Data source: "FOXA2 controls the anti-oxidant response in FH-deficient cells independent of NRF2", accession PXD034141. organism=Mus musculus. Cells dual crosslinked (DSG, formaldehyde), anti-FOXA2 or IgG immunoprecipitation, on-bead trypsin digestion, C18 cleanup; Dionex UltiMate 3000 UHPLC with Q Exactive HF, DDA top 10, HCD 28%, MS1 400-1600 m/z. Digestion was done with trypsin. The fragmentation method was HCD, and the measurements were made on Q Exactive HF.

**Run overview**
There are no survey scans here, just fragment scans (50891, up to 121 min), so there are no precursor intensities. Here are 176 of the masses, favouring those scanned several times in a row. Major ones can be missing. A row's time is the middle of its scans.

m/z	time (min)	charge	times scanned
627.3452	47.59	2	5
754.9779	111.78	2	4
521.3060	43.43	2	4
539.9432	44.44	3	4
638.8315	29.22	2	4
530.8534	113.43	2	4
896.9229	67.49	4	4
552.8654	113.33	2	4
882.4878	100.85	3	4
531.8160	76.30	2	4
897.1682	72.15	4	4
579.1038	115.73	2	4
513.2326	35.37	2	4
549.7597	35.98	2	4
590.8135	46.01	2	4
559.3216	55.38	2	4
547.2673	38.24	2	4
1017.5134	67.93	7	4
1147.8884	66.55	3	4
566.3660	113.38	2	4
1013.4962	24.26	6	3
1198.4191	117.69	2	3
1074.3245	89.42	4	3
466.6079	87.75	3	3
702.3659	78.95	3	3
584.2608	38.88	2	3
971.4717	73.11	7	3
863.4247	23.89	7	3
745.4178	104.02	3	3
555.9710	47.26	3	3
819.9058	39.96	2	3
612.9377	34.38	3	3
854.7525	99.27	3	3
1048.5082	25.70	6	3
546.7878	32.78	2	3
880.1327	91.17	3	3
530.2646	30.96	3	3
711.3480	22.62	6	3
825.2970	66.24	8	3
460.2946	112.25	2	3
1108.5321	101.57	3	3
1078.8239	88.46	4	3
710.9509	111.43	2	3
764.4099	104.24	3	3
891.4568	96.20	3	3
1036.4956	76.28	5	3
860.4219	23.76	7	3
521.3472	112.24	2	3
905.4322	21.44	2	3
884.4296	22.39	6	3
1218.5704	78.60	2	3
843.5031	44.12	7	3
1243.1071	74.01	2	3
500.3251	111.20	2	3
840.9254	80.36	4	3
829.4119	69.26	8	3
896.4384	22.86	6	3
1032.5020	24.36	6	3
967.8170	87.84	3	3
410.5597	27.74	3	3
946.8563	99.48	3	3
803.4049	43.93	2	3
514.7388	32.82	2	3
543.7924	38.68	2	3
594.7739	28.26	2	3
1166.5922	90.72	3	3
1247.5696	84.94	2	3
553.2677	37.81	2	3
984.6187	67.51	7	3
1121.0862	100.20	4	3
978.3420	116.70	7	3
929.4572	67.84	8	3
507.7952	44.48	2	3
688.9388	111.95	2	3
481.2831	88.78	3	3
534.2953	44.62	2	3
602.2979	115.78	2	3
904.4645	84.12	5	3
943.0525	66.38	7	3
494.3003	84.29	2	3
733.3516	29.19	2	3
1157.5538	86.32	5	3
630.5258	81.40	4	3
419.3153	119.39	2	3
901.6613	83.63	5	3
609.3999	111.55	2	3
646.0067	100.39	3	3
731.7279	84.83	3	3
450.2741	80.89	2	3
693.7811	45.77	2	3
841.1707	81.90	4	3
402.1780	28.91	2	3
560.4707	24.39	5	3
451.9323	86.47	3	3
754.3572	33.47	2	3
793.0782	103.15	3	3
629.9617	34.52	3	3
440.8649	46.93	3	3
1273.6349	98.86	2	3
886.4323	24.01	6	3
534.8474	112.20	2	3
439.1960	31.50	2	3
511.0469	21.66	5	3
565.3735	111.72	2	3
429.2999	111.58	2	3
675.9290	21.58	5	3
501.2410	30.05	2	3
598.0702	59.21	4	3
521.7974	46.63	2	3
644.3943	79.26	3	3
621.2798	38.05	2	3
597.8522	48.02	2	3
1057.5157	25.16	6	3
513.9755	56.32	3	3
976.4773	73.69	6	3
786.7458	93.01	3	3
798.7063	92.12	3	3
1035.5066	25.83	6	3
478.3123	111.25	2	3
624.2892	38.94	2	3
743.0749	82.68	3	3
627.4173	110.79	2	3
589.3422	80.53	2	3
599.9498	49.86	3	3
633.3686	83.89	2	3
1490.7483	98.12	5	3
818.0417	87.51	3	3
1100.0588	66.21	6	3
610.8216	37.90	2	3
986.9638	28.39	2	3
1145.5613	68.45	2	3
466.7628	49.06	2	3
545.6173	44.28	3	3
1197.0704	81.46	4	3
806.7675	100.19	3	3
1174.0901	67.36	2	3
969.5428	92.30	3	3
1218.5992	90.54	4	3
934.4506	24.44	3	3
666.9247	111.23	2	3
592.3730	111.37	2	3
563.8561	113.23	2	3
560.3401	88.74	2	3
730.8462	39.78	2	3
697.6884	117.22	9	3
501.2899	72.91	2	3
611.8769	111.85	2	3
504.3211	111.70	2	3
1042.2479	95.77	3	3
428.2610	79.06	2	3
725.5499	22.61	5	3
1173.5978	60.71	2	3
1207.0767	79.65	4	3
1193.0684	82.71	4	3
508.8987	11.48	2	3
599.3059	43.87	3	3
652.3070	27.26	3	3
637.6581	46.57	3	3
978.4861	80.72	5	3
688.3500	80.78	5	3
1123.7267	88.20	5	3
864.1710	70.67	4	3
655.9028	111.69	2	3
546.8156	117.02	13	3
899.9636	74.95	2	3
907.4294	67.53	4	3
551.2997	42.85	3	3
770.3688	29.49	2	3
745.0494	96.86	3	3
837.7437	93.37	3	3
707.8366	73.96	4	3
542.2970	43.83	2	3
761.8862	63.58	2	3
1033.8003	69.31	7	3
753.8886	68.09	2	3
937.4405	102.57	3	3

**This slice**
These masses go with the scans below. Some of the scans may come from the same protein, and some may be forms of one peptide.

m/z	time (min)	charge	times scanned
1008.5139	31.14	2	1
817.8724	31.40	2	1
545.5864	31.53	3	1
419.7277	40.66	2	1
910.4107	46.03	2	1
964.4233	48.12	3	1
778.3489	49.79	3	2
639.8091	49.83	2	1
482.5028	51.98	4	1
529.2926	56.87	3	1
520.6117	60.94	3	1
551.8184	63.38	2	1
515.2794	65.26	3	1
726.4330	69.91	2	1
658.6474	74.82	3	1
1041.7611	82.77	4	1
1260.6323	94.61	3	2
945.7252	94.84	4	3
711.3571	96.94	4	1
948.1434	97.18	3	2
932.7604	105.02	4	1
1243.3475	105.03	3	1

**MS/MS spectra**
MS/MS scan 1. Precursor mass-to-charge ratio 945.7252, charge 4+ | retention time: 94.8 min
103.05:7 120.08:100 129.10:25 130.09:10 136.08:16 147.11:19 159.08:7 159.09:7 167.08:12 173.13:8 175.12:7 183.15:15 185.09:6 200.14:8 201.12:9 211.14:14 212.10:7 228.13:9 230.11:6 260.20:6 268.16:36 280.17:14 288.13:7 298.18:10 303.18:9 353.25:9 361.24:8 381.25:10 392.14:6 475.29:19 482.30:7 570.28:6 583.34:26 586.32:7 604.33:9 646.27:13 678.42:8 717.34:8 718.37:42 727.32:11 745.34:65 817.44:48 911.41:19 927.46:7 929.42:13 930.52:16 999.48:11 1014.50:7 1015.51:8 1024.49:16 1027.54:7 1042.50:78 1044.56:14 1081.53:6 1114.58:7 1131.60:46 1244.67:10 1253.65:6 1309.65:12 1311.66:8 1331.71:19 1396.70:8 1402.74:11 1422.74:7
Leading candidate: KADDSEVPSLPLGLTGAFEDTSFASLSNLVNENTLK (prob. 0.99)
Peaks accounted for:
103.05 7 unassigned
120.08 100 imm(F)
129.10 25 y1-H2O
130.09 10 y1-NH3
136.08 16 unassigned
147.11 19 y1
159.08 7 internal-TG
159.09 7 unassigned
167.08 12 internal-PS-H2O
173.13 8 internal-SL-CO
175.12 7 unassigned
183.15 15 internal-LP-CO
185.09 6 internal-PS
200.14 8 b2
201.12 9 internal-SL
211.14 14 internal-LP
212.10 7 internal-TGA-H2O
228.13 9 internal-NL
230.11 6 internal-TGA
260.20 6 y2
268.16 36 internal-PLG
280.17 14 internal-PSL-H2O
288.13 7 unassigned
298.18 10 internal-PSL
303.18 9 unassigned
353.25 9 unassigned
361.24 8 y3
381.25 10 internal-LPLG
392.14 6 internal-FED
475.29 19 y4
482.30 7 internal-PLGLT
570.28 6 b11^2+
583.34 26 unassigned
586.32 7 y5-H2O
604.33 9 y5
646.27 13 b6
678.42 8 unassigned
717.34 8 a7
718.37 42 y6
727.32 11 b7-H2O
745.34 65 b7
817.44 48 y7
911.41 19 b9-H2O
927.46 7 unassigned
929.42 13 b9
930.52 16 y8
999.48 11 unassigned
1014.50 7 unassigned
1015.51 8 unassigned
1024.49 16 b10-H2O
1027.54 7 y9-NH3
1042.50 78 b10
1044.56 14 y9
1081.53 6 unassigned
1114.58 7 y10-NH3
1131.60 46 y10
1244.67 10 y11
1253.65 6 unassigned
1309.65 12 b13
1311.66 8 unassigned
1331.71 19 y12
1396.70 8 unassigned
1402.74 11 y13
1422.74 7 b14

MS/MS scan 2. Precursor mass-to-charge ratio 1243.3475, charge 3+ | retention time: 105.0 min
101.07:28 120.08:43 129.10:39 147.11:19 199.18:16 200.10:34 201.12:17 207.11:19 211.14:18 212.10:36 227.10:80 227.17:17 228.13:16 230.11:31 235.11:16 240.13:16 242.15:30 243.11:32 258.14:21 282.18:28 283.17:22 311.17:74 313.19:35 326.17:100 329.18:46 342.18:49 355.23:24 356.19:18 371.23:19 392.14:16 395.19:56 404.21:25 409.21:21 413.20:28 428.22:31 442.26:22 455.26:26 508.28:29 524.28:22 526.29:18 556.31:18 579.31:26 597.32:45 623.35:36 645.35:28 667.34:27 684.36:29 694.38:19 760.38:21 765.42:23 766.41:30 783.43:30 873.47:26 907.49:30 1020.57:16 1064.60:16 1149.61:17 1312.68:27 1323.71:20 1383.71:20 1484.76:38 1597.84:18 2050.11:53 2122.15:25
Leading candidate: AASVINQVLSVPEVSIAPLLELTAYEIFEQDLKK (prob. 0.90)
Peaks accounted for:
101.07 28 imm(Q)
120.08 43 imm(F)
129.10 39 y1-H2O
147.11 19 y1
199.18 16 unassigned
200.10 34 unassigned
201.12 17 unassigned
207.11 19 unassigned
211.14 18 unassigned
212.10 36 b3-H2O
227.10 80 unassigned
227.17 17 unassigned
228.13 16 unassigned
230.11 31 b3
235.11 16 unassigned
240.13 16 internal-ASV-H2O
242.15 30 unassigned
243.11 32 unassigned
258.14 21 internal-ASV
282.18 28 internal-IAP
283.17 22 unassigned
311.17 74 b4-H2O
313.19 35 unassigned
326.17 100 internal-VPE
329.18 46 b4
342.18 49 internal-NQV
355.23 24 unassigned
356.19 18 internal-INQ
371.23 19 internal-ASVI
392.14 16 unassigned
395.19 56 unassigned
404.21 25 unassigned
409.21 21 unassigned
413.20 28 internal-SVPE
428.22 31 unassigned
442.26 22 b5
455.26 26 internal-VINQ
508.28 29 unassigned
524.28 22 unassigned
526.29 18 internal-PEVSI
556.31 18 b6
579.31 26 unassigned
597.32 45 internal-PEVSIA
623.35 36 unassigned
645.35 28 unassigned
667.34 27 b7-NH3
684.36 29 b7
694.38 19 unassigned
760.38 21 unassigned
765.42 23 b8-H2O
766.41 30 b8-NH3
783.43 30 b8
873.47 26 unassigned
907.49 30 y7
1020.57 16 y8
1064.60 16 b11-H2O
1149.61 17 y9
1312.68 27 y10
1323.71 20 y23^2+
1383.71 20 y11
1484.76 38 y12
1597.84 18 y13
2050.11 53 y17
2122.15 25 unassigned

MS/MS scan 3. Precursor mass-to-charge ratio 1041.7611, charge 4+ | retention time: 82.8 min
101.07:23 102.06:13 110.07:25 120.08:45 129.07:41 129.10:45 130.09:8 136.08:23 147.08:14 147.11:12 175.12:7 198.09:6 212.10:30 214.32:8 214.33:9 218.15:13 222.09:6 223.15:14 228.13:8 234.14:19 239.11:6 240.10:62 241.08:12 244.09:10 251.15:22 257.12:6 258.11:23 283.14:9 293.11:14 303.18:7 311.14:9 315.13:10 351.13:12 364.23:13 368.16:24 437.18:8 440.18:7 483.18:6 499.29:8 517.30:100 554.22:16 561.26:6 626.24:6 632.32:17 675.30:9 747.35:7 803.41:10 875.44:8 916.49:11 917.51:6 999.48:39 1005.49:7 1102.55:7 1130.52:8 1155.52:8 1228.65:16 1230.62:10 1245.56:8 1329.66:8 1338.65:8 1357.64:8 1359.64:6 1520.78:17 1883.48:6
Leading candidate: QQQEDM(ox)TILLSQVSTAC(cam)LHC(cam)EKTLQQDDC(cam)RVVLAK picked at isotope +2 (prob. 0.55)
Peaks accounted for:
101.07 23 a1
102.06 13 imm(E)
110.07 25 imm(H)
120.08 45 unassigned
129.07 41 unassigned
129.10 45 y1-H2O
130.09 8 y1-NH3
136.08 23 unassigned
147.08 14 unassigned
147.11 12 y1
175.12 7 unassigned
198.09 6 unassigned
212.10 30 unassigned
214.32 8 unassigned
214.33 9 unassigned
218.15 13 y2
222.09 6 unassigned
223.15 14 unassigned
228.13 8 unassigned
234.14 19 unassigned
239.11 6 b2-H2O
240.10 62 b2-NH3
241.08 12 unassigned
244.09 10 unassigned
251.15 22 unassigned
257.12 6 b2
258.11 23 unassigned
283.14 9 unassigned
293.11 14 unassigned
303.18 7 unassigned
311.14 9 unassigned
315.13 10 unassigned
351.13 12 unassigned
364.23 13 unassigned
368.16 24 b3-NH3
437.18 8 unassigned
440.18 7 unassigned
483.18 6 unassigned
499.29 8 unassigned
517.30 100 unassigned
554.22 16 unassigned
561.26 6 unassigned
626.24 6 unassigned
632.32 17 unassigned
675.30 9 unassigned
747.35 7 unassigned
803.41 10 unassigned
875.44 8 unassigned
916.49 11 unassigned
917.51 6 unassigned
999.48 39 unassigned
1005.49 7 unassigned
1102.55 7 unassigned
1130.52 8 unassigned
1155.52 8 unassigned
1228.65 16 unassigned
1230.62 10 unassigned
1245.56 8 unassigned
1329.66 8 unassigned
1338.65 8 unassigned
1357.64 8 y23-NH3^2+
1359.64 6 b23^2+
1520.78 17 unassigned
1883.48 6 unassigned

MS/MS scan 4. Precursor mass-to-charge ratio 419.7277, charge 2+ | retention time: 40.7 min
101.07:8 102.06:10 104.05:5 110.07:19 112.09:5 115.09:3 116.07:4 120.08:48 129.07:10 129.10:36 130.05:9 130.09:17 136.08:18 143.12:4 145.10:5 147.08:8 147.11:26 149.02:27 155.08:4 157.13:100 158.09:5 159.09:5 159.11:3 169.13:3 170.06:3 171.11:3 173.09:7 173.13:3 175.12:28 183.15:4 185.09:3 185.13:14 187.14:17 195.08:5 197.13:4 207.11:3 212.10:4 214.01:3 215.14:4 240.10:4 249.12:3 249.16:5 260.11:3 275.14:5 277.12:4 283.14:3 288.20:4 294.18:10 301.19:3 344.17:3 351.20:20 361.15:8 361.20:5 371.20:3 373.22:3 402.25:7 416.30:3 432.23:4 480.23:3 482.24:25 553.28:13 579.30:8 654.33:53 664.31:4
Leading candidate: AITAMGFK (prob. 0.99)
Peaks accounted for:
101.07 8 unassigned
102.06 10 unassigned
104.05 5 imm(M)
110.07 19 unassigned
112.09 5 unassigned
115.09 3 unassigned
116.07 4 unassigned
120.08 48 imm(F)
129.07 10 unassigned
129.10 36 y1-H2O
130.05 9 unassigned
130.09 17 y1-NH3
136.08 18 unassigned
143.12 4 unassigned
145.10 5 internal-TA-CO
147.08 8 unassigned
147.11 26 y1
149.02 27 unassigned
155.08 4 internal-TA-H2O
157.13 100 a2
158.09 5 unassigned
159.09 5 unassigned
159.11 3 unassigned
169.13 3 unassigned
170.06 3 unassigned
171.11 3 unassigned
173.09 7 internal-TA
173.13 3 unassigned
175.12 28 unassigned
183.15 4 unassigned
185.09 3 unassigned
185.13 14 b2
187.14 17 internal-IT-CO
195.08 5 unassigned
197.13 4 internal-IT-H2O
207.11 3 unassigned
212.10 4 unassigned
214.01 3 unassigned
215.14 4 internal-IT
240.10 4 unassigned
249.12 3 unassigned
249.16 5 unassigned
260.11 3 internal-AMG
275.14 5 unassigned
277.12 4 unassigned
283.14 3 unassigned
288.20 4 unassigned
294.18 10 y2
301.19 3 unassigned
344.17 3 unassigned
351.20 20 y3
361.15 8 internal-TAMG
361.20 5 unassigned
371.20 3 unassigned
373.22 3 unassigned
402.25 7 unassigned
416.30 3 unassigned
432.23 4 unassigned
480.23 3 unassigned
482.24 25 y4
553.28 13 y5
579.30 8 unassigned
654.33 53 y6
664.31 4 unassigned

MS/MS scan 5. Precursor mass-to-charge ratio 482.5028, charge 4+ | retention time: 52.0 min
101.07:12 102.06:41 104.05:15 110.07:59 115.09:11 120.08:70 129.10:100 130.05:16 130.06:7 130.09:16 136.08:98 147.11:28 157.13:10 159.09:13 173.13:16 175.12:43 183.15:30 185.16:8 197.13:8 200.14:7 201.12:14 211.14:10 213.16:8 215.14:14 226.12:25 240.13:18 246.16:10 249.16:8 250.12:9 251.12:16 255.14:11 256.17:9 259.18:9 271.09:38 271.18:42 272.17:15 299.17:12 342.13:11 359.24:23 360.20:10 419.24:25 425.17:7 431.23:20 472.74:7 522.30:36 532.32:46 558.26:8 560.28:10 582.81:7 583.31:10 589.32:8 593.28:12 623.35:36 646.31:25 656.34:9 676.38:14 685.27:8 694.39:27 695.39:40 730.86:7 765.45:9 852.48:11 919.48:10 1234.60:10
Leading candidate: PLEKPQWESHYLFPR (prob. 0.99)
Peaks accounted for:
101.07 12 imm(Q)
102.06 41 imm(E)
104.05 15 unassigned
110.07 59 imm(H)
115.09 11 unassigned
120.08 70 imm(F)
129.10 100 unassigned
130.05 16 unassigned
130.06 7 unassigned
130.09 16 unassigned
136.08 98 imm(Y)
147.11 28 unassigned
157.13 10 unassigned
159.09 13 imm(W)
173.13 16 unassigned
175.12 43 y1
183.15 30 a2
185.16 8 unassigned
197.13 8 unassigned
200.14 7 unassigned
201.12 14 unassigned
211.14 10 b2
213.16 8 unassigned
215.14 14 unassigned
226.12 25 unassigned
240.13 18 unassigned
246.16 10 unassigned
249.16 8 unassigned
250.12 9 unassigned
251.12 16 unassigned
255.14 11 y2-NH3
256.17 9 unassigned
259.18 9 unassigned
271.09 38 unassigned
271.18 42 unassigned
272.17 15 y2
299.17 12 unassigned
342.13 11 unassigned
359.24 23 unassigned
360.20 10 unassigned
419.24 25 y3
425.17 7 unassigned
431.23 20 b7-H2O^2+
472.74 7 unassigned
522.30 36 unassigned
532.32 46 y4
558.26 8 unassigned
560.28 10 unassigned
582.81 7 unassigned
583.31 10 unassigned
589.32 8 unassigned
593.28 12 unassigned
623.35 36 unassigned
646.31 25 unassigned
656.34 9 unassigned
676.38 14 unassigned
685.27 8 unassigned
694.39 27 unassigned
695.39 40 y5
730.86 7 unassigned
765.45 9 unassigned
852.48 11 unassigned
919.48 10 y7
1234.60 10 y9

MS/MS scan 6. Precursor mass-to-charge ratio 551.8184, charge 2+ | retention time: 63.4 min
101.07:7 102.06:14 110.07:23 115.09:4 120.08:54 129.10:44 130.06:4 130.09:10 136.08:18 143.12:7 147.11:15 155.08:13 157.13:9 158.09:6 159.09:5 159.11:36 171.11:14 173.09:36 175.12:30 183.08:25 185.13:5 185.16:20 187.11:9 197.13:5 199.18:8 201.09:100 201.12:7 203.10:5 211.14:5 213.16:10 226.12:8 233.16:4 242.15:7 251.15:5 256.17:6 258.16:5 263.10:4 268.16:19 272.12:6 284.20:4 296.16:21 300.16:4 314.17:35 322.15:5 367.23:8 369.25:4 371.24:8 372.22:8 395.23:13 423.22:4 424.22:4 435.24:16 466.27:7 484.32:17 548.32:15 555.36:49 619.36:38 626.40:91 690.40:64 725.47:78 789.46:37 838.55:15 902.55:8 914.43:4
Leading candidate: EAIVAALLM(ox)R (prob. 0.99)
Peaks accounted for:
101.07 7 unassigned
102.06 14 a1
110.07 23 unassigned
115.09 4 unassigned
120.08 54 unassigned
129.10 44 unassigned
130.06 4 unassigned
130.09 10 unassigned
136.08 18 unassigned
143.12 7 internal-VA-CO
147.11 15 unassigned
155.08 13 unassigned
157.13 9 internal-AI-CO
158.09 6 y1-NH3
159.09 5 unassigned
159.11 36 unassigned
171.11 14 internal-VA
173.09 36 a2
175.12 30 y1
183.08 25 b2-H2O
185.13 5 internal-AI
185.16 20 internal-IV-CO
187.11 9 unassigned
197.13 5 unassigned
199.18 8 unassigned
201.09 100 b2
201.12 7 unassigned
203.10 5 unassigned
211.14 5 unassigned
213.16 10 internal-IV
226.12 8 unassigned
233.16 4 unassigned
242.15 7 internal-VAA
251.15 5 unassigned
256.17 6 internal-AAL
258.16 5 y2-CH4SO
263.10 4 unassigned
268.16 19 unassigned
272.12 6 unassigned
284.20 4 internal-AIV
296.16 21 b3-H2O
300.16 4 unassigned
314.17 35 b3
322.15 5 y2
367.23 8 unassigned
369.25 4 internal-AALL
371.24 8 y3-CH4SO
372.22 8 unassigned
395.23 13 b4-H2O
423.22 4 unassigned
424.22 4 unassigned
435.24 16 y3
466.27 7 b5-H2O
484.32 17 y4-CH4SO
548.32 15 y4
555.36 49 y5-CH4SO
619.36 38 y5
626.40 91 y6-CH4SO
690.40 64 y6
725.47 78 y7-CH4SO
789.46 37 y7
838.55 15 y8-CH4SO
902.55 8 y8
914.43 4 unassigned

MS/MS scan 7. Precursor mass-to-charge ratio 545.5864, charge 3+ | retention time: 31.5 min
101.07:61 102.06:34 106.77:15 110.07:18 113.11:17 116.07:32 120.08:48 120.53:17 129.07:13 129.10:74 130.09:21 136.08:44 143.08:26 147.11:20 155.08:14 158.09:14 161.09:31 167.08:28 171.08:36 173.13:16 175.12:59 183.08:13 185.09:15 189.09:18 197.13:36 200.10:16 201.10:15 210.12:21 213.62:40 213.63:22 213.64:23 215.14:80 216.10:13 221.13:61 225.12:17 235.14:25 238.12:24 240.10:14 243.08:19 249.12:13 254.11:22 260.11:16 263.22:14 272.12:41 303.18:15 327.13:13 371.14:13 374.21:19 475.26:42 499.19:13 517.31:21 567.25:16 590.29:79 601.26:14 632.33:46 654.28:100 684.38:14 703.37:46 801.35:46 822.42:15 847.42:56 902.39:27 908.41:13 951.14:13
Leading candidate: EMQQSEAQIDTAQR (prob. 0.90)
Peaks accounted for:
101.07 61 imm(Q)
102.06 34 a1
106.77 15 unassigned
110.07 18 unassigned
113.11 17 unassigned
116.07 32 unassigned
120.08 48 unassigned
120.53 17 unassigned
129.07 13 unassigned
129.10 74 unassigned
130.09 21 unassigned
136.08 44 unassigned
143.08 26 unassigned
147.11 20 unassigned
155.08 14 unassigned
158.09 14 y1-NH3
161.09 31 unassigned
167.08 28 unassigned
171.08 36 unassigned
173.13 16 unassigned
175.12 59 y1
183.08 13 unassigned
185.09 15 unassigned
189.09 18 unassigned
197.13 36 unassigned
200.10 16 unassigned
201.10 15 unassigned
210.12 21 unassigned
213.62 40 unassigned
213.63 22 unassigned
213.64 23 unassigned
215.14 80 unassigned
216.10 13 unassigned
221.13 61 unassigned
225.12 17 unassigned
235.14 25 unassigned
238.12 24 unassigned
240.10 14 unassigned
243.08 19 b2-H2O
249.12 13 unassigned
254.11 22 unassigned
260.11 16 unassigned
263.22 14 unassigned
272.12 41 unassigned
303.18 15 y2
327.13 13 unassigned
371.14 13 b3-H2O
374.21 19 y3
475.26 42 y4
499.19 13 b4-H2O
517.31 21 unassigned
567.25 16 unassigned
590.29 79 y5
601.26 14 unassigned
632.33 46 unassigned
654.28 100 unassigned
684.38 14 unassigned
703.37 46 y6
801.35 46 unassigned
822.42 15 unassigned
847.42 56 unassigned
902.39 27 unassigned
908.41 13 unassigned
951.14 13 unassigned

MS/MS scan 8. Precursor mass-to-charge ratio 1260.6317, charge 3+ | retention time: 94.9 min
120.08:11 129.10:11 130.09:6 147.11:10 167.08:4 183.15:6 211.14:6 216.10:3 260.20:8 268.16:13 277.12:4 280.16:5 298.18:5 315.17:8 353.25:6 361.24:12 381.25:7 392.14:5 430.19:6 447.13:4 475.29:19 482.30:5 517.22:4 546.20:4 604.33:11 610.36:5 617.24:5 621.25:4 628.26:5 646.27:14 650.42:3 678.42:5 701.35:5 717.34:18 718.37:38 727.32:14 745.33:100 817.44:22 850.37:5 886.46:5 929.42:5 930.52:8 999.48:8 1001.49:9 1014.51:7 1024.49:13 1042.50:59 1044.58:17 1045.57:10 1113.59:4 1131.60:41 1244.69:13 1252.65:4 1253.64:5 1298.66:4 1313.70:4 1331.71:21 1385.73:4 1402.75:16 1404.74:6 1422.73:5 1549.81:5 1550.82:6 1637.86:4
The same neutral mass as scan 1, at another charge and at about the same time. Recurring here: scan 1's y6, y7, y8, y9, y10, y11, y12 and y13.
Leading candidate: KADDSEVPSLPLGLTGAFEDTSFASLSNLVNENTLK (prob. 0.99)
Peaks accounted for:
120.08 11 imm(F)
129.10 11 y1-H2O
130.09 6 y1-NH3
147.11 10 y1
167.08 4 unassigned
183.15 6 internal-LP-CO
211.14 6 internal-LP
216.10 3 internal-NT
260.20 8 y2
268.16 13 internal-PLG
277.12 4 internal-FE
280.16 5 internal-PSL-H2O
298.18 5 internal-PSL
315.17 8 b3
353.25 6 unassigned
361.24 12 y3
381.25 7 internal-LPLG
392.14 5 internal-FED
430.19 6 b4
447.13 4 internal-DDSE
475.29 19 y4
482.30 5 internal-PLGLT
517.22 4 b5
546.20 4 unassigned
604.33 11 y5
610.36 5 unassigned
617.24 5 unassigned
621.25 4 unassigned
628.26 5 b6-H2O
646.27 14 b6
650.42 3 unassigned
678.42 5 unassigned
701.35 5 y6-NH3
717.34 18 a7
718.37 38 y6
727.32 14 b7-H2O
745.33 100 b7
817.44 22 y7
850.37 5 unassigned
886.46 5 unassigned
929.42 5 b9
930.52 8 y8
999.48 8 unassigned
1001.49 9 unassigned
1014.51 7 a10
1024.49 13 b10-H2O
1042.50 59 b10
1044.58 17 y9
1045.57 10 unassigned
1113.59 4 y10-H2O
1131.60 41 y10
1244.69 13 y11
1252.65 4 b12
1253.64 5 unassigned
1298.66 4 unassigned
1313.70 4 y12-H2O
1331.71 21 y12
1385.73 4 y13-NH3
1402.75 16 y13
1404.74 6 b14-H2O
1422.73 5 b14
1549.81 5 y14
1550.82 6 y14 isotope
1637.86 4 unassigned

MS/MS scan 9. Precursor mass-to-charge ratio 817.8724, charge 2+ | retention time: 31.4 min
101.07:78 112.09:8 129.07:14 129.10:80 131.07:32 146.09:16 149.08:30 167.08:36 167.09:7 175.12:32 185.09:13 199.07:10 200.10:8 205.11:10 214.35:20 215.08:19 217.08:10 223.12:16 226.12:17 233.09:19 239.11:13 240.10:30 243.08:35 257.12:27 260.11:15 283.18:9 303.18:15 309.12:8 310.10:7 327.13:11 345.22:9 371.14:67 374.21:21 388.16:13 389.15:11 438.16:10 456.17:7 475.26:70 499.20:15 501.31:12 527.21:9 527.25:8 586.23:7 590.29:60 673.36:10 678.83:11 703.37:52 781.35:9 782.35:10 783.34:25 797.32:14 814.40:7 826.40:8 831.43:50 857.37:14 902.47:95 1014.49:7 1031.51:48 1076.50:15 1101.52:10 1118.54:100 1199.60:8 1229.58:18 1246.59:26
The same neutral mass as scan 7, at another charge and at about the same time. Shared peaks include scan 7's y1, y2, y3, y4, y5 and y6.
Leading candidate: EMQQSEAQIDTAQR (prob. 0.99)
Peaks accounted for:
101.07 78 imm(Q)
112.09 8 imm(R-NH3)
129.07 14 unassigned
129.10 80 unassigned
131.07 32 unassigned
146.09 16 unassigned
149.08 30 unassigned
167.08 36 unassigned
167.09 7 unassigned
175.12 32 y1
185.09 13 unassigned
199.07 10 internal-SE-H2O
200.10 8 internal-AQ
205.11 10 unassigned
214.35 20 unassigned
215.08 19 unassigned
217.08 10 internal-SE
223.12 16 unassigned
226.12 17 unassigned
233.09 19 a2
239.11 13 unassigned
240.10 30 unassigned
243.08 35 b2-H2O
257.12 27 internal-QQ
260.11 15 internal-MQ
283.18 9 unassigned
303.18 15 y2
309.12 8 unassigned
310.10 7 unassigned
327.13 11 unassigned
345.22 9 unassigned
371.14 67 b3-H2O
374.21 21 y3
388.16 13 internal-MQQ
389.15 11 b3
438.16 10 unassigned
456.17 7 unassigned
475.26 70 y4
499.20 15 b4-H2O
501.31 12 unassigned
527.21 9 unassigned
527.25 8 unassigned
586.23 7 b5-H2O
590.29 60 y5
673.36 10 unassigned
678.83 11 y12-H2O^2+
703.37 52 y6
781.35 9 unassigned
782.35 10 unassigned
783.34 25 unassigned
797.32 14 unassigned
814.40 7 y7-NH3
826.40 8 unassigned
831.43 50 y7
857.37 14 unassigned
902.47 95 y8
1014.49 7 y9-NH3
1031.51 48 y9
1076.50 15 unassigned
1101.52 10 y10-NH3
1118.54 100 y10
1199.60 8 unassigned
1229.58 18 y11-NH3
1246.59 26 y11

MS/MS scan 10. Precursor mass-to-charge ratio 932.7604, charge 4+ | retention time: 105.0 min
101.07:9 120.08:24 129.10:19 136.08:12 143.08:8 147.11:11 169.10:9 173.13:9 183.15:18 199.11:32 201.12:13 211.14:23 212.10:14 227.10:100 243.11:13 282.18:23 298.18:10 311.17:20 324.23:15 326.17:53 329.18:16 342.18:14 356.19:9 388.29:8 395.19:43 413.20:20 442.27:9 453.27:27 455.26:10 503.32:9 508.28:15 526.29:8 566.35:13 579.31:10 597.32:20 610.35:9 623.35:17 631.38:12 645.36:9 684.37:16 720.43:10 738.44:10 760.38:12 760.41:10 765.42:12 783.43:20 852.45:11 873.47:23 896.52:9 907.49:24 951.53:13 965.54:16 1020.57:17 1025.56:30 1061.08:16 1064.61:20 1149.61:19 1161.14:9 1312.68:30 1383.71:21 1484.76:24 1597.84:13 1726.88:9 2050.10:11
The same neutral mass as scan 2, at another charge and at about the same time. The peaks in common include that scan's y7, y8, y9, y10, y11, y12, y13 and y17.
Leading candidate: AASVINQVLSVPEVSIAPLLELTAYEIFEQDLKK (prob. 0.99)
Peaks accounted for:
101.07 9 imm(Q)
120.08 24 imm(F)
129.10 19 y1-H2O
136.08 12 imm(Y)
143.08 8 b2
147.11 11 y1
169.10 9 internal-AP
173.13 9 internal-LS-CO
183.15 18 internal-PL-CO
199.11 32 internal-PE-CO
201.12 13 internal-LS
211.14 23 internal-PL
212.10 14 b3-H2O
227.10 100 internal-PE
243.11 13 internal-NQ
282.18 23 internal-IAP
298.18 10 unassigned
311.17 20 b4-H2O
324.23 15 internal-PLL
326.17 53 internal-VPE
329.18 16 b4
342.18 14 internal-NQV
356.19 9 internal-INQ
388.29 8 y3
395.19 43 unassigned
413.20 20 internal-SVPE
442.27 9 b5
453.27 27 internal-PLLE
455.26 10 internal-VINQ
503.32 9 y4
508.28 15 unassigned
526.29 8 internal-PEVSI
566.35 13 internal-PLLEL
579.31 10 unassigned
597.32 20 internal-PEVSIA
610.35 9 unassigned
623.35 17 unassigned
631.38 12 y5
645.36 9 unassigned
684.37 16 b7
720.43 10 unassigned
738.44 10 unassigned
760.38 12 unassigned
760.41 10 y6
765.42 12 b8-H2O
783.43 20 b8
852.45 11 unassigned
873.47 23 unassigned
896.52 9 b9
907.49 24 y7
951.53 13 unassigned
965.54 16 b10-H2O
1020.57 17 y8
1025.56 30 y17^2+
1061.08 16 y18^2+
1064.61 20 b11-H2O
1149.61 19 y9
1161.14 9 y20^2+
1312.68 30 y10
1383.71 21 y11
1484.76 24 y12
1597.84 13 y13
1726.88 9 y14
2050.10 11 y17

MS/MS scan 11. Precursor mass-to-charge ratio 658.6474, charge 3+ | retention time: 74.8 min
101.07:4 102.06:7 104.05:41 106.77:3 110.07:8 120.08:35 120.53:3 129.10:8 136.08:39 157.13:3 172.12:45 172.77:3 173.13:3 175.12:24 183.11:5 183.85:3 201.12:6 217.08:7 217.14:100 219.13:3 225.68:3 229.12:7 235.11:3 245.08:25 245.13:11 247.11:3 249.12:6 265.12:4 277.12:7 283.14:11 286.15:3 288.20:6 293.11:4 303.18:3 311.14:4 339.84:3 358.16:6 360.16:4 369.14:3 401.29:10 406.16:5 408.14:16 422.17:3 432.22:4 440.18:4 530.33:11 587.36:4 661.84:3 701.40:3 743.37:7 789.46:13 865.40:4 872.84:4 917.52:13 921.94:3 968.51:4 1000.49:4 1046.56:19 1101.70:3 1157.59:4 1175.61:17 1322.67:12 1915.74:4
Leading candidate: MLDEYFEEQMKEIIR (prob. 0.99)
Peaks accounted for:
101.07 4 imm(Q)
102.06 7 imm(E)
104.05 41 imm(M)
106.77 3 unassigned
110.07 8 unassigned
120.08 35 imm(F)
120.53 3 unassigned
129.10 8 unassigned
136.08 39 imm(Y)
157.13 3 unassigned
172.12 45 unassigned
172.77 3 unassigned
173.13 3 unassigned
175.12 24 y1
183.11 5 unassigned
183.85 3 unassigned
201.12 6 internal-LD-CO
217.08 7 internal-DE-CO
217.14 100 a2
219.13 3 unassigned
225.68 3 unassigned
229.12 7 internal-LD
235.11 3 unassigned
245.08 25 internal-DE
245.13 11 b2
247.11 3 unassigned
249.12 6 internal-FE-CO
265.12 4 internal-EY-CO
277.12 7 internal-FE
283.14 11 internal-YF-CO
286.15 3 unassigned
288.20 6 y2
293.11 4 internal-EY
303.18 3 unassigned
311.14 4 internal-YF
339.84 3 unassigned
358.16 6 internal-LDE
360.16 4 b3
369.14 3 unassigned
401.29 10 y3
406.16 5 internal-FEE
408.14 16 internal-DEY
422.17 3 internal-EYF-H2O
432.22 4 unassigned
440.18 4 internal-EYF
530.33 11 y4
587.36 4 unassigned
661.84 3 y10^2+
701.40 3 unassigned
743.37 7 y11^2+
789.46 13 y6
865.40 4 y13^2+
872.84 4 unassigned
917.52 13 y7
921.94 3 y14^2+
968.51 4 unassigned
1000.49 4 unassigned
1046.56 19 y8
1101.70 3 unassigned
1157.59 4 y9-H2O
1175.61 17 y9
1322.67 12 y10
1915.74 4 unassigned

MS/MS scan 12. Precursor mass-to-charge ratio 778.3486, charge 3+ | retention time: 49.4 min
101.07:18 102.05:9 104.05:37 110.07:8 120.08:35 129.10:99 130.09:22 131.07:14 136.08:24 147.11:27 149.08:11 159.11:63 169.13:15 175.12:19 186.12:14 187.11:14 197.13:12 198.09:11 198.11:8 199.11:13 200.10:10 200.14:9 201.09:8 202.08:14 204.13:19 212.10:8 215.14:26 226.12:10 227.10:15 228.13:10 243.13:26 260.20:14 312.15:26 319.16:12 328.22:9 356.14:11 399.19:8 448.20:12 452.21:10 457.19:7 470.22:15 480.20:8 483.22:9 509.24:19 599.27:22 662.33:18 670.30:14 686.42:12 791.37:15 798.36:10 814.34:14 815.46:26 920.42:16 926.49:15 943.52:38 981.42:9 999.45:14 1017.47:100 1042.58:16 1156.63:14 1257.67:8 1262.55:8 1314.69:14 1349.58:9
Leading candidate: SVPVDSAEAQSGGMPEETLEN(deam)GK (prob. 0.99)
Peaks accounted for:
101.07 18 imm(Q)
102.05 9 imm(E)
104.05 37 imm(M)
110.07 8 unassigned
120.08 35 unassigned
129.10 99 y1-H2O
130.09 22 y1-NH3
131.07 14 unassigned
136.08 24 unassigned
147.11 27 y1
149.08 11 unassigned
159.11 63 a2
169.13 15 unassigned
175.12 19 unassigned
186.12 14 y2-H2O
187.11 14 b2
197.13 12 unassigned
198.09 11 unassigned
198.11 8 unassigned
199.11 13 unassigned
200.10 10 unassigned
200.14 9 unassigned
201.09 8 unassigned
202.08 14 internal-SGG
204.13 19 y2
212.10 8 unassigned
215.14 26 unassigned
226.12 10 unassigned
227.10 15 unassigned
228.13 10 unassigned
243.13 26 unassigned
260.20 14 unassigned
312.15 26 internal-PVD
319.16 12 y3
328.22 9 unassigned
356.14 11 internal-PEE
399.19 8 internal-PVDS
448.20 12 y4
452.21 10 unassigned
457.19 7 internal-PEET
470.22 15 internal-PVDSA
480.20 8 unassigned
483.22 9 unassigned
509.24 19 y9^2+
599.27 22 internal-PVDSAE
662.33 18 y6
670.30 14 unassigned
686.42 12 unassigned
791.37 15 y7
798.36 10 unassigned
814.34 14 unassigned
815.46 26 unassigned
920.42 16 y8
926.49 15 unassigned
943.52 38 unassigned
981.42 9 unassigned
999.45 14 y9-H2O
1017.47 100 y9
1042.58 16 unassigned
1156.63 14 unassigned
1257.67 8 unassigned
1262.55 8 y12
1314.69 14 unassigned
1349.58 9 y13

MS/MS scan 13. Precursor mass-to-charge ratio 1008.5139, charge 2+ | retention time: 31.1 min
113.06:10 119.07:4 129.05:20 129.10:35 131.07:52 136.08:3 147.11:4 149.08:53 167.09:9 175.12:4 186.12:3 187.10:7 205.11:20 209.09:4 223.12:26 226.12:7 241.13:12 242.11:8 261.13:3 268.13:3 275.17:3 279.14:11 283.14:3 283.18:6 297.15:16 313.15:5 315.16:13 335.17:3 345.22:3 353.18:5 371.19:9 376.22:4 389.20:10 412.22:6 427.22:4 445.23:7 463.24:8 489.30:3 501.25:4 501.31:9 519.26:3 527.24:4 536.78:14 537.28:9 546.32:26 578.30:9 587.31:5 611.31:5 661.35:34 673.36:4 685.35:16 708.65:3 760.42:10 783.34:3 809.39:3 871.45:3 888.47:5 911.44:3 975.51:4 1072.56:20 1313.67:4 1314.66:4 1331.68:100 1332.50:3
Leading candidate: unknown

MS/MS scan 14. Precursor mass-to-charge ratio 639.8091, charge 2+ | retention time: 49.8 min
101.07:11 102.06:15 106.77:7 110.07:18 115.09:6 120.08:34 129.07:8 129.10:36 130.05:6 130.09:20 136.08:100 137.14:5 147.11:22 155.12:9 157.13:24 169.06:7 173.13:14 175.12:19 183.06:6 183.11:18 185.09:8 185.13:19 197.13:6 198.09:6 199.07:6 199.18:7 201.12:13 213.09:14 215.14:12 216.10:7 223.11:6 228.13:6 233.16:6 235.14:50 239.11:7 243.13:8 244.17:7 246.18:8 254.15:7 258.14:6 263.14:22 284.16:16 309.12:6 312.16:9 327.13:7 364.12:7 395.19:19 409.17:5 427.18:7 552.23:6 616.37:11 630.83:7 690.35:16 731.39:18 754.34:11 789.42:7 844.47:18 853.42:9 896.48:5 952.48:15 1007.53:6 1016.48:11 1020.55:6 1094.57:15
Leading candidate: VYYVSEM(ox)MLK (prob. 0.50) / VYYVSEMM(ox)LK (prob. 0.40)
The peaks do not settle the modification site.
Peaks accounted for under the best match:
101.07 11 unassigned
102.06 15 imm(E)
106.77 7 unassigned
110.07 18 unassigned
115.09 6 unassigned
120.08 34 unassigned
129.07 8 unassigned
129.10 36 y1-H2O
130.05 6 unassigned
130.09 20 y1-NH3
136.08 100 imm(Y)
137.14 5 unassigned
147.11 22 y1
155.12 9 unassigned
157.13 24 unassigned
169.06 7 unassigned
173.13 14 unassigned
175.12 19 unassigned
183.06 6 unassigned
183.11 18 unassigned
185.09 8 unassigned
185.13 19 unassigned
197.13 6 unassigned
198.09 6 unassigned
199.07 6 unassigned
199.18 7 unassigned
201.12 13 unassigned
213.09 14 unassigned
215.14 12 unassigned
216.10 7 unassigned
223.11 6 unassigned
228.13 6 unassigned
233.16 6 unassigned
235.14 50 a2
239.11 7 unassigned
243.13 8 unassigned
244.17 7 unassigned
246.18 8 unassigned
254.15 7 unassigned
258.14 6 unassigned
263.14 22 b2
284.16 16 unassigned
309.12 6 unassigned
312.16 9 unassigned
327.13 7 unassigned
364.12 7 internal-SEM(ox)
395.19 19 unassigned
409.17 5 unassigned
427.18 7 unassigned
552.23 6 unassigned
616.37 11 unassigned
630.83 7 unassigned
690.35 16 y6-CH4SO
731.39 18 unassigned
754.34 11 y6
789.42 7 y7-CH4SO
844.47 18 unassigned
853.42 9 y7
896.48 5 unassigned
952.48 15 y8-CH4SO
1007.53 6 unassigned
1016.48 11 y8
1020.55 6 unassigned
1094.57 15 unassigned

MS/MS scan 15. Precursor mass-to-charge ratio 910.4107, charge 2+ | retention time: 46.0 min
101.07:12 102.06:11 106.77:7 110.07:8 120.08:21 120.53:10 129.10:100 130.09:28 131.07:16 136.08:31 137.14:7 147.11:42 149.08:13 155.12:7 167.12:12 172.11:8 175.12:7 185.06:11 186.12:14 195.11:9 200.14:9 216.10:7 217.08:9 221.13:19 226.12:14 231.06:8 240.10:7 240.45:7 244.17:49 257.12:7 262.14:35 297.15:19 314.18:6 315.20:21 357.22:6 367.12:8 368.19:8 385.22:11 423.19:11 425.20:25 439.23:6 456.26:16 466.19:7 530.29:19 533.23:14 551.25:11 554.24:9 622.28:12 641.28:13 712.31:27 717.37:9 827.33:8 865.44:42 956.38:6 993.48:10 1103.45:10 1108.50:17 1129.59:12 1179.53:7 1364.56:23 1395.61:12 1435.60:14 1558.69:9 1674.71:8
Leading candidate: KGQAAGGFFEDASEYDK (prob. 0.99)
Peaks accounted for:
101.07 12 imm(Q)
102.06 11 imm(E)
106.77 7 unassigned
110.07 8 unassigned
120.08 21 imm(F)
120.53 10 unassigned
129.10 100 y1-H2O
130.09 28 y1-NH3
131.07 16 unassigned
136.08 31 imm(Y)
137.14 7 unassigned
147.11 42 y1
149.08 13 unassigned
155.12 7 unassigned
167.12 12 unassigned
172.11 8 unassigned
175.12 7 unassigned
185.06 11 unassigned
186.12 14 b2
195.11 9 unassigned
200.14 9 unassigned
216.10 7 unassigned
217.08 9 internal-SE
221.13 19 unassigned
226.12 14 unassigned
231.06 8 unassigned
240.10 7 unassigned
240.45 7 unassigned
244.17 49 unassigned
257.12 7 internal-GQA
262.14 35 y2
297.15 19 b3-NH3
314.18 6 b3
315.20 21 unassigned
357.22 6 a4
367.12 8 unassigned
368.19 8 b4-NH3
385.22 11 b4
423.19 11 unassigned
425.20 25 y3
439.23 6 b5-NH3
456.26 16 b5
466.19 7 unassigned
530.29 19 unassigned
533.23 14 unassigned
551.25 11 unassigned
554.24 9 y4
622.28 12 unassigned
641.28 13 y5
712.31 27 y6
717.37 9 b8
827.33 8 y7
865.44 42 unassigned
956.38 6 y8
993.48 10 b10
1103.45 10 y9
1108.50 17 b11
1129.59 12 unassigned
1179.53 7 b12
1364.56 23 y12
1395.61 12 b14
1435.60 14 y13
1558.69 9 b15
1674.71 8 unassigned

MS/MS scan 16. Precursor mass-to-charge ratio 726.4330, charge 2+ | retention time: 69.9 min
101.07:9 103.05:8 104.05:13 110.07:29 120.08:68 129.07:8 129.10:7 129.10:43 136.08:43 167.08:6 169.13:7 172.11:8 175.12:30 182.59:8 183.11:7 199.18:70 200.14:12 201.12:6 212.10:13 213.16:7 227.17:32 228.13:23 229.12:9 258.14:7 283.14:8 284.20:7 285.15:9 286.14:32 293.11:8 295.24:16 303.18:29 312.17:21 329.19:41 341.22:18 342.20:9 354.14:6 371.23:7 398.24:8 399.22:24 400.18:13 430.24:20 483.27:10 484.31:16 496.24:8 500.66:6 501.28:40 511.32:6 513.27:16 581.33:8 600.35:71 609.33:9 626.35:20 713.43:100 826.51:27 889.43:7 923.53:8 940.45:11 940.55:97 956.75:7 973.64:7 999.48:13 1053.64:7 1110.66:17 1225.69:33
Leading candidate: LLN(deam)GINIIVATPGR (prob. 0.99)
Peaks accounted for:
101.07 9 unassigned
103.05 8 unassigned
104.05 13 unassigned
110.07 29 unassigned
120.08 68 unassigned
129.07 8 unassigned
129.10 7 unassigned
129.10 43 unassigned
136.08 43 unassigned
167.08 6 unassigned
169.13 7 unassigned
172.11 8 unassigned
175.12 30 y1
182.59 8 unassigned
183.11 7 unassigned
199.18 70 a2
200.14 12 internal-IN-CO
201.12 6 internal-LN(deam)-CO
212.10 13 unassigned
213.16 7 internal-IV
227.17 32 b2
228.13 23 internal-IN
229.12 9 internal-LN(deam)
258.14 7 unassigned
283.14 8 unassigned
284.20 7 internal-IVA
285.15 9 internal-GIN
286.14 32 internal-LN(deam)G
293.11 8 unassigned
295.24 16 unassigned
303.18 29 unassigned
312.17 21 y3-NH3
329.19 41 y3
341.22 18 internal-INI
342.20 9 b3
354.14 6 unassigned
371.23 7 a4
398.24 8 internal-GINI
399.22 24 b4
400.18 13 internal-N(deam)GIN
430.24 20 y4
483.27 10 y5-H2O
484.31 16 unassigned
496.24 8 unassigned
500.66 6 unassigned
501.28 40 y5
511.32 6 unassigned
513.27 16 unassigned
581.33 8 unassigned
600.35 71 y6
609.33 9 b6-NH3
626.35 20 b6
713.43 100 y7
826.51 27 y8
889.43 7 unassigned
923.53 8 y9-NH3
940.45 11 unassigned
940.55 97 y9
956.75 7 unassigned
973.64 7 unassigned
999.48 13 unassigned
1053.64 7 y10
1110.66 17 y11
1225.69 33 y12

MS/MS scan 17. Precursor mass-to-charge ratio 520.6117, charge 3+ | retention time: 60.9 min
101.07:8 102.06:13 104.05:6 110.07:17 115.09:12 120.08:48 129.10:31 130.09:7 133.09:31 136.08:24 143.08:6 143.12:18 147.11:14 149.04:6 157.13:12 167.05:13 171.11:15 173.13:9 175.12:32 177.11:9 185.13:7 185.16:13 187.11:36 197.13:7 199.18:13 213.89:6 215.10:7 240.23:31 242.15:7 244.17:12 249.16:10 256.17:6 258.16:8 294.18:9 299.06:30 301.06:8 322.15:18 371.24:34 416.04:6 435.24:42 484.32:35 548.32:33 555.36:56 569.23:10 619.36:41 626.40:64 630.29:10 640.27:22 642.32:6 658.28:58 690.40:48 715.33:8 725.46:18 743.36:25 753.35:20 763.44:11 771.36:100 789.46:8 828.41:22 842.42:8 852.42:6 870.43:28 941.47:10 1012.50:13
Compared with scan 6, the neutral mass is about 457.19 Da heavier. Shared peaks include that scan's y1, y2, y3, y4, y5, y6 and y7. Shifted by that mass: that scan's b2 to 658.28 (b6 here), b3 to 771.36 (b7 here).
Leading candidate: EGDREAIVAALLM(ox)R (prob. 0.99)
Peaks accounted for:
101.07 8 unassigned
102.06 13 a1
104.05 6 imm(M)
110.07 17 unassigned
115.09 12 unassigned
120.08 48 unassigned
129.10 31 unassigned
130.09 7 unassigned
133.09 31 unassigned
136.08 24 unassigned
143.08 6 unassigned
143.12 18 unassigned
147.11 14 unassigned
149.04 6 unassigned
157.13 12 unassigned
167.05 13 unassigned
171.11 15 unassigned
173.13 9 unassigned
175.12 32 y1
177.11 9 unassigned
185.13 7 unassigned
185.16 13 unassigned
187.11 36 unassigned
197.13 7 unassigned
199.18 13 unassigned
213.89 6 unassigned
215.10 7 unassigned
240.23 31 unassigned
242.15 7 internal-VAA
244.17 12 unassigned
249.16 10 unassigned
256.17 6 internal-AAL
258.16 8 y2-CH4SO
294.18 9 unassigned
299.06 30 unassigned
301.06 8 unassigned
322.15 18 y2
371.24 34 y3-CH4SO
416.04 6 unassigned
435.24 42 y3
484.32 35 y4-CH4SO
548.32 33 y4
555.36 56 y5-CH4SO
569.23 10 b5-H2O
619.36 41 y5
626.40 64 y6-CH4SO
630.29 10 a6
640.27 22 b6-H2O
642.32 6 unassigned
658.28 58 b6
690.40 48 y6
715.33 8 unassigned
725.46 18 y7-CH4SO
743.36 25 a7
753.35 20 b7-H2O
763.44 11 unassigned
771.36 100 b7
789.46 8 y7
828.41 22 unassigned
842.42 8 unassigned
852.42 6 b8-H2O
870.43 28 b8
941.47 10 b9
1012.50 13 b10

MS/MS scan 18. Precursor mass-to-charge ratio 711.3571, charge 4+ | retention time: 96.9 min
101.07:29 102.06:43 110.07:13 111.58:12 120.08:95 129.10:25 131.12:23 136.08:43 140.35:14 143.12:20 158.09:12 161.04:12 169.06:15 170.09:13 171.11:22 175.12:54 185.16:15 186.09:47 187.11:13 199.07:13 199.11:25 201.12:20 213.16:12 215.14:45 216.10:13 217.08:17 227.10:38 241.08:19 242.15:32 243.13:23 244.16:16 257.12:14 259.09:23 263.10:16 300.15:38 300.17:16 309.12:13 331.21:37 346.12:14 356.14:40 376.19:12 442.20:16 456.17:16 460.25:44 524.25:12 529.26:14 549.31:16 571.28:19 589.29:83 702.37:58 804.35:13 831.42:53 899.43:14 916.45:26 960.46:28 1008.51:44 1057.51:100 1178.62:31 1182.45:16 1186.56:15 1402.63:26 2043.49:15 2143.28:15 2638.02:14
Leading candidate: GQANAVFDILAVLQSEEPEEIEEGVR (prob. 0.99)
Peaks accounted for:
101.07 29 imm(Q)
102.06 43 imm(E)
110.07 13 unassigned
111.58 12 unassigned
120.08 95 imm(F)
129.10 25 unassigned
131.12 23 unassigned
136.08 43 unassigned
140.35 14 unassigned
143.12 20 internal-AV-CO
158.09 12 a2
161.04 12 unassigned
169.06 15 b2-NH3
170.09 13 unassigned
171.11 22 internal-AV
175.12 54 y1
185.16 15 internal-VL-CO
186.09 47 b2
187.11 13 unassigned
199.07 13 internal-SE-H2O
199.11 25 internal-EP-CO
201.12 20 unassigned
213.16 12 internal-VL
215.14 45 internal-EI-CO
216.10 13 internal-QS
217.08 17 internal-SE
227.10 38 internal-EP
241.08 19 internal-EE-H2O
242.15 32 internal-LQ
243.13 23 internal-EI
244.16 16 unassigned
257.12 14 b3
259.09 23 internal-EE
263.10 16 internal-FD
300.15 38 unassigned
300.17 16 unassigned
309.12 13 unassigned
331.21 37 y3
346.12 14 internal-SEE
356.14 40 internal-EEP
376.19 12 internal-FDI
442.20 16 b5
456.17 16 unassigned
460.25 44 y4
524.25 12 b6-NH3
529.26 14 y9^2+
549.31 16 unassigned
571.28 19 y5-H2O
589.29 83 y5
702.37 58 y6
804.35 13 unassigned
831.42 53 y7
899.43 14 b9-NH3
916.45 26 b9
960.46 28 y8
1008.51 44 unassigned
1057.51 100 y9
1178.62 31 unassigned
1182.45 16 unassigned
1186.56 15 y10
1402.63 26 y12
2043.49 15 unassigned
2143.28 15 unassigned
2638.02 14 unassigned

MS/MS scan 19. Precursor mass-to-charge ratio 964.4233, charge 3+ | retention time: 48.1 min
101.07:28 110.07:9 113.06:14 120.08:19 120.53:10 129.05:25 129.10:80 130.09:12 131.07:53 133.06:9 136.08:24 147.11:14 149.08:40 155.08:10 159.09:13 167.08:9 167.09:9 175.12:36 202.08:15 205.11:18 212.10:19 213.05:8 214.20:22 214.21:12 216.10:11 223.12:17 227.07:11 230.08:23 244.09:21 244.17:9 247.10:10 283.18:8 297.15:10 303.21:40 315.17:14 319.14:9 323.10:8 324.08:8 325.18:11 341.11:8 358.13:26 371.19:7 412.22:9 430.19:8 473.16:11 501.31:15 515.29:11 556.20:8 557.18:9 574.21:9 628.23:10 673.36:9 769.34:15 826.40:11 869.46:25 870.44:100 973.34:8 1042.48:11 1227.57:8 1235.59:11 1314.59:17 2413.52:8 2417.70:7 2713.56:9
Leading candidate: NDQDTWDYTNPNLSGQGDPGSNPN(deam)KR (prob. 0.90)
Peaks accounted for:
101.07 28 imm(Q)
110.07 9 unassigned
113.06 14 unassigned
120.08 19 unassigned
120.53 10 unassigned
129.05 25 unassigned
129.10 80 unassigned
130.09 12 unassigned
131.07 53 unassigned
133.06 9 unassigned
136.08 24 imm(Y)
147.11 14 unassigned
149.08 40 unassigned
155.08 10 unassigned
159.09 13 imm(W)
167.08 9 unassigned
167.09 9 unassigned
175.12 36 y1
202.08 15 a2
205.11 18 unassigned
212.10 19 unassigned
213.05 8 b2-NH3
214.20 22 unassigned
214.21 12 unassigned
216.10 11 unassigned
223.12 17 unassigned
227.07 11 unassigned
230.08 23 b2
244.09 21 unassigned
244.17 9 unassigned
247.10 10 unassigned
283.18 8 unassigned
297.15 10 unassigned
303.21 40 y2
315.17 14 y5^2+
319.14 9 unassigned
323.10 8 unassigned
324.08 8 unassigned
325.18 11 internal-PNL
341.11 8 b3-NH3
358.13 26 b3
371.19 7 unassigned
412.22 9 internal-PNLS
430.19 8 unassigned
473.16 11 b4
501.31 15 unassigned
515.29 11 y4
556.20 8 b5-H2O
557.18 9 b5-NH3
574.21 9 b5
628.23 10 unassigned
673.36 9 unassigned
769.34 15 unassigned
826.40 11 unassigned
869.46 25 unassigned
870.44 100 y8
973.34 8 unassigned
1042.48 11 y10
1227.57 8 y12
1235.59 11 unassigned
1314.59 17 y13
2413.52 8 unassigned
2417.70 7 unassigned
2713.56 9 unassigned

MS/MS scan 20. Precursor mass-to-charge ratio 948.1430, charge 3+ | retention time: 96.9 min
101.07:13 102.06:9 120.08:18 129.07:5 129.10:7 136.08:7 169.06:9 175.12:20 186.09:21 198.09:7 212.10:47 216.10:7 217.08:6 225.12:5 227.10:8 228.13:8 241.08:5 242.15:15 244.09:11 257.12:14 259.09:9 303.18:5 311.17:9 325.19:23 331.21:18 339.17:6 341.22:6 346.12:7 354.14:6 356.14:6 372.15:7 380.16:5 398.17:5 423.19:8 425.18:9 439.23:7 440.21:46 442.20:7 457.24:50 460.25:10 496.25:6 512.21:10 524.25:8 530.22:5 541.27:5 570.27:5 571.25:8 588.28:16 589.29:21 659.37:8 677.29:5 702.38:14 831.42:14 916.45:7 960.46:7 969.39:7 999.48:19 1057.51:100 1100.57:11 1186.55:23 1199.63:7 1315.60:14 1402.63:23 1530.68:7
The same neutral mass as scan 18, in a different charge state and at about the same time. Recurring here: that scan's y4, y5, y6, y7, y8, y9, y10 and y12.
Leading candidate: GQANAVFDILAVLQSEEPEEIEEGVR (prob. 0.99)
Peaks accounted for:
101.07 13 imm(Q)
102.06 9 imm(E)
120.08 18 imm(F)
129.07 5 unassigned
129.10 7 unassigned
136.08 7 unassigned
169.06 9 b2-NH3
175.12 20 y1
186.09 21 b2
198.09 7 internal-QS-H2O
212.10 47 unassigned
216.10 7 internal-QS
217.08 6 internal-SE
225.12 5 unassigned
227.10 8 internal-EP
228.13 8 unassigned
241.08 5 internal-EE-H2O
242.15 15 internal-LQ
244.09 11 unassigned
257.12 14 b3
259.09 9 internal-EE
303.18 5 unassigned
311.17 9 unassigned
325.19 23 unassigned
331.21 18 y3
339.17 6 unassigned
341.22 6 internal-VLQ
346.12 7 internal-SEE
354.14 6 b4-NH3
356.14 6 internal-EEP
372.15 7 unassigned
380.16 5 unassigned
398.17 5 unassigned
423.19 8 unassigned
425.18 9 b5-NH3
439.23 7 unassigned
440.21 46 unassigned
442.20 7 b5
457.24 50 unassigned
460.25 10 y4
496.25 6 unassigned
512.21 10 unassigned
524.25 8 b6-NH3
530.22 5 unassigned
541.27 5 b6
570.27 5 unassigned
571.25 8 unassigned
588.28 16 unassigned
589.29 21 y5
659.37 8 unassigned
677.29 5 unassigned
702.38 14 y6
831.42 14 y7
916.45 7 b9
960.46 7 y8
969.39 7 unassigned
999.48 19 unassigned
1057.51 100 y9
1100.57 11 b11
1186.55 23 y10
1199.63 7 b12
1315.60 14 y11
1402.63 23 y12
1530.68 7 y13

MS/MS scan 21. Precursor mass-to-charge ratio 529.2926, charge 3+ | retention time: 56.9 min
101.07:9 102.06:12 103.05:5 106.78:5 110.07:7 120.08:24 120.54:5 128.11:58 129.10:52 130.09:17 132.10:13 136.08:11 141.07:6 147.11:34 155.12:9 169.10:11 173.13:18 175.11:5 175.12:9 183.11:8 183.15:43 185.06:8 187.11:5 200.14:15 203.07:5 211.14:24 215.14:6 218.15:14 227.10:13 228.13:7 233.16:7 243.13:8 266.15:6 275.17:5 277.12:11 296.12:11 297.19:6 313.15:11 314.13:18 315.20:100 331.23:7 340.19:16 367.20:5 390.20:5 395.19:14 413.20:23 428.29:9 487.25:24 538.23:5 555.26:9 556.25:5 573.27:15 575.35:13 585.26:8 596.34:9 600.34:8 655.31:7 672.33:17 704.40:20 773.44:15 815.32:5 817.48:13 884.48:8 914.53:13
Leading candidate: KMPESVPLEFIPAK (prob. 0.99)
Peaks accounted for:
101.07 9 unassigned
102.06 12 imm(E)
103.05 5 unassigned
106.78 5 unassigned
110.07 7 unassigned
120.08 24 imm(F)
120.54 5 unassigned
128.11 58 unassigned
129.10 52 y1-H2O
130.09 17 y1-NH3
132.10 13 unassigned
136.08 11 unassigned
141.07 6 unassigned
147.11 34 y1
155.12 9 unassigned
169.10 11 unassigned
173.13 18 unassigned
175.11 5 unassigned
175.12 9 unassigned
183.11 8 unassigned
183.15 43 unassigned
185.06 8 unassigned
187.11 5 unassigned
200.14 15 y2-H2O
203.07 5 unassigned
211.14 24 unassigned
215.14 6 unassigned
218.15 14 y2
227.10 13 unassigned
228.13 7 unassigned
233.16 7 unassigned
243.13 8 unassigned
266.15 6 unassigned
275.17 5 unassigned
277.12 11 unassigned
296.12 11 internal-PES-H2O
297.19 6 y3-H2O
313.15 11 unassigned
314.13 18 internal-PES
315.20 100 y3
331.23 7 unassigned
340.19 16 internal-PLE
367.20 5 unassigned
390.20 5 internal-LEF
395.19 14 unassigned
413.20 23 internal-PESV
428.29 9 y4
487.25 24 internal-PLEF
538.23 5 unassigned
555.26 9 b5-H2O
556.25 5 unassigned
573.27 15 b5
575.35 13 y5
585.26 8 unassigned
596.34 9 unassigned
600.34 8 internal-PLEFI
655.31 7 b6-NH3
672.33 17 b6
704.40 20 y6
773.44 15 unassigned
815.32 5 unassigned
817.48 13 y7
884.48 8 unassigned
914.53 13 y8

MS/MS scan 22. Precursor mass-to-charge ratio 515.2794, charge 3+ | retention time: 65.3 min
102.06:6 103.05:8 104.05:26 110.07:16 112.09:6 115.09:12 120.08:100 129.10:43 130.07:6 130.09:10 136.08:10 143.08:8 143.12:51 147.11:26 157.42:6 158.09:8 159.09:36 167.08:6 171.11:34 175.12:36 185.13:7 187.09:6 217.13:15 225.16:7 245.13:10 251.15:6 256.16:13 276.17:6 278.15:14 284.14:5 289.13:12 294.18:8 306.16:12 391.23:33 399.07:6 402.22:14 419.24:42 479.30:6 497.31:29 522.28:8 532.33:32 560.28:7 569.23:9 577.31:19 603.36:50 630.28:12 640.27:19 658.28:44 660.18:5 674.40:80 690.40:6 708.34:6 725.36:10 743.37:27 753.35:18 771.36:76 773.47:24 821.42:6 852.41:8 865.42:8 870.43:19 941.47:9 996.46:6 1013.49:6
Compared with scan 17, the neutral mass is about 16.00 Da lighter. Recurring here: scan 17's b6, b7, b8, b9 and y1. Shifted by that mass: scan 17's y2 to 306.16, y3 to 419.24, y4 to 532.33, y5 to 603.36, y6 to 674.40.
Leading candidate: EGDREAIVAALLMR (prob. 0.99)
Peaks accounted for:
102.06 6 a1
103.05 8 unassigned
104.05 26 imm(M)
110.07 16 unassigned
112.09 6 imm(R-NH3)
115.09 12 internal-AA-CO
120.08 100 unassigned
129.10 43 unassigned
130.07 6 unassigned
130.09 10 unassigned
136.08 10 unassigned
143.08 8 internal-AA
143.12 51 internal-VA-CO
147.11 26 unassigned
157.42 6 unassigned
158.09 8 y1-NH3
159.09 36 unassigned
167.08 6 unassigned
171.11 34 internal-VA
175.12 36 y1
185.13 7 internal-AI
187.09 6 unassigned
217.13 15 unassigned
225.16 7 unassigned
245.13 10 internal-LM
251.15 6 unassigned
256.16 13 internal-AAL
276.17 6 unassigned
278.15 14 unassigned
284.14 5 unassigned
289.13 12 y2-NH3
294.18 8 unassigned
306.16 12 y2
391.23 33 unassigned
399.07 6 unassigned
402.22 14 y3-NH3
419.24 42 y3
479.30 6 y9^2+
497.31 29 unassigned
522.28 8 unassigned
532.33 32 y4
560.28 7 unassigned
569.23 9 b5-H2O
577.31 19 unassigned
603.36 50 y5
630.28 12 a6
640.27 19 b6-H2O
658.28 44 b6
660.18 5 unassigned
674.40 80 y6
690.40 6 unassigned
708.34 6 unassigned
725.36 10 unassigned
743.37 27 a7
753.35 18 b7-H2O
771.36 76 b7
773.47 24 y7
821.42 6 unassigned
852.41 8 b8-H2O
865.42 8 unassigned
870.43 19 b8
941.47 9 b9
996.46 6 unassigned
1013.49 6 unassigned

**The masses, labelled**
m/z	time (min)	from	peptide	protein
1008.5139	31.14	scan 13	unknown	-
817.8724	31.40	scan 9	EMQQSEAQIDTAQR	Ddx27
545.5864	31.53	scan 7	EMQQSEAQIDTAQR	Ddx27
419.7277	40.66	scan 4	AITAMGFK	Ddx27
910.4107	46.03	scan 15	KGQAAGGFFEDASEYDK	Ddx27
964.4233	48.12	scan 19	NDQDTWDYTNPNLSGQGDPGSNPN(deam)KR	Hnrnpl
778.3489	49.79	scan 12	SVPVDSAEAQSGGMPEETLEN(deam)GK	Ddx18
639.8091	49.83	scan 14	VYYVSEM(ox)MLK (site uncertain)	Nip7
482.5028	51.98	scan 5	PLEKPQWESHYLFPR	Noc4l
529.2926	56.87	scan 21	KMPESVPLEFIPAK	Noc4l
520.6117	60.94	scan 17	EGDREAIVAALLM(ox)R	Ddx27
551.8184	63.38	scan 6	EAIVAALLM(ox)R	Ddx27
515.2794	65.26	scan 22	EGDREAIVAALLMR	Ddx27
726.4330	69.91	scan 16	LLN(deam)GINIIVATPGR	Ddx18
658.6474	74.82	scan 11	MLDEYFEEQMKEIIR	Ddx27
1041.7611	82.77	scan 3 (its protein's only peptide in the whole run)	QQQEDM(ox)TILLSQVSTAC(cam)LHC(cam)EKTLQQDDC(cam)RVVLAK picked at isotope +2 (uncertain)	Trim23, if the peptide is right (rests on one peptide)
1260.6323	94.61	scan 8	KADDSEVPSLPLGLTGAFEDTSFASLSNLVNENTLK	Ddx18
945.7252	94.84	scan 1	KADDSEVPSLPLGLTGAFEDTSFASLSNLVNENTLK	Ddx18
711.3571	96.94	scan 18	GQANAVFDILAVLQSEEPEEIEEGVR	Noc4l
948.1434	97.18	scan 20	GQANAVFDILAVLQSEEPEEIEEGVR	Noc4l
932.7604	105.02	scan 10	AASVINQVLSVPEVSIAPLLELTAYEIFEQDLKK	Noc4l
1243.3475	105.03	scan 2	AASVINQVLSVPEVSIAPLLELTAYEIFEQDLKK	Noc4l

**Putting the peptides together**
- Scans 1, 8, 12 and 16: 3 peptides of ATP-dependent RNA helicase DDX18 (Ddx18, Q8K363). These scans cover residues 60-82, 147-182 and 288-301 of its 660 residues.
- Scans 2, 5, 10, 18, 20 and 21: 4 peptides of Nucleolar complex protein 4 homolog (Noc4l, Q8BHY2). These scans cover residues 26-51, 133-147 and 452-499 of its 516 residues.
- Scans 4, 6, 7, 9, 11, 15, 17 and 22: 6 peptides of Probable ATP-dependent RNA helicase DDX27 (Ddx27, Q921N6). These scans cover residues 166-182, 198-205, 342-356, 413-426 and 588-601 of its 760 residues.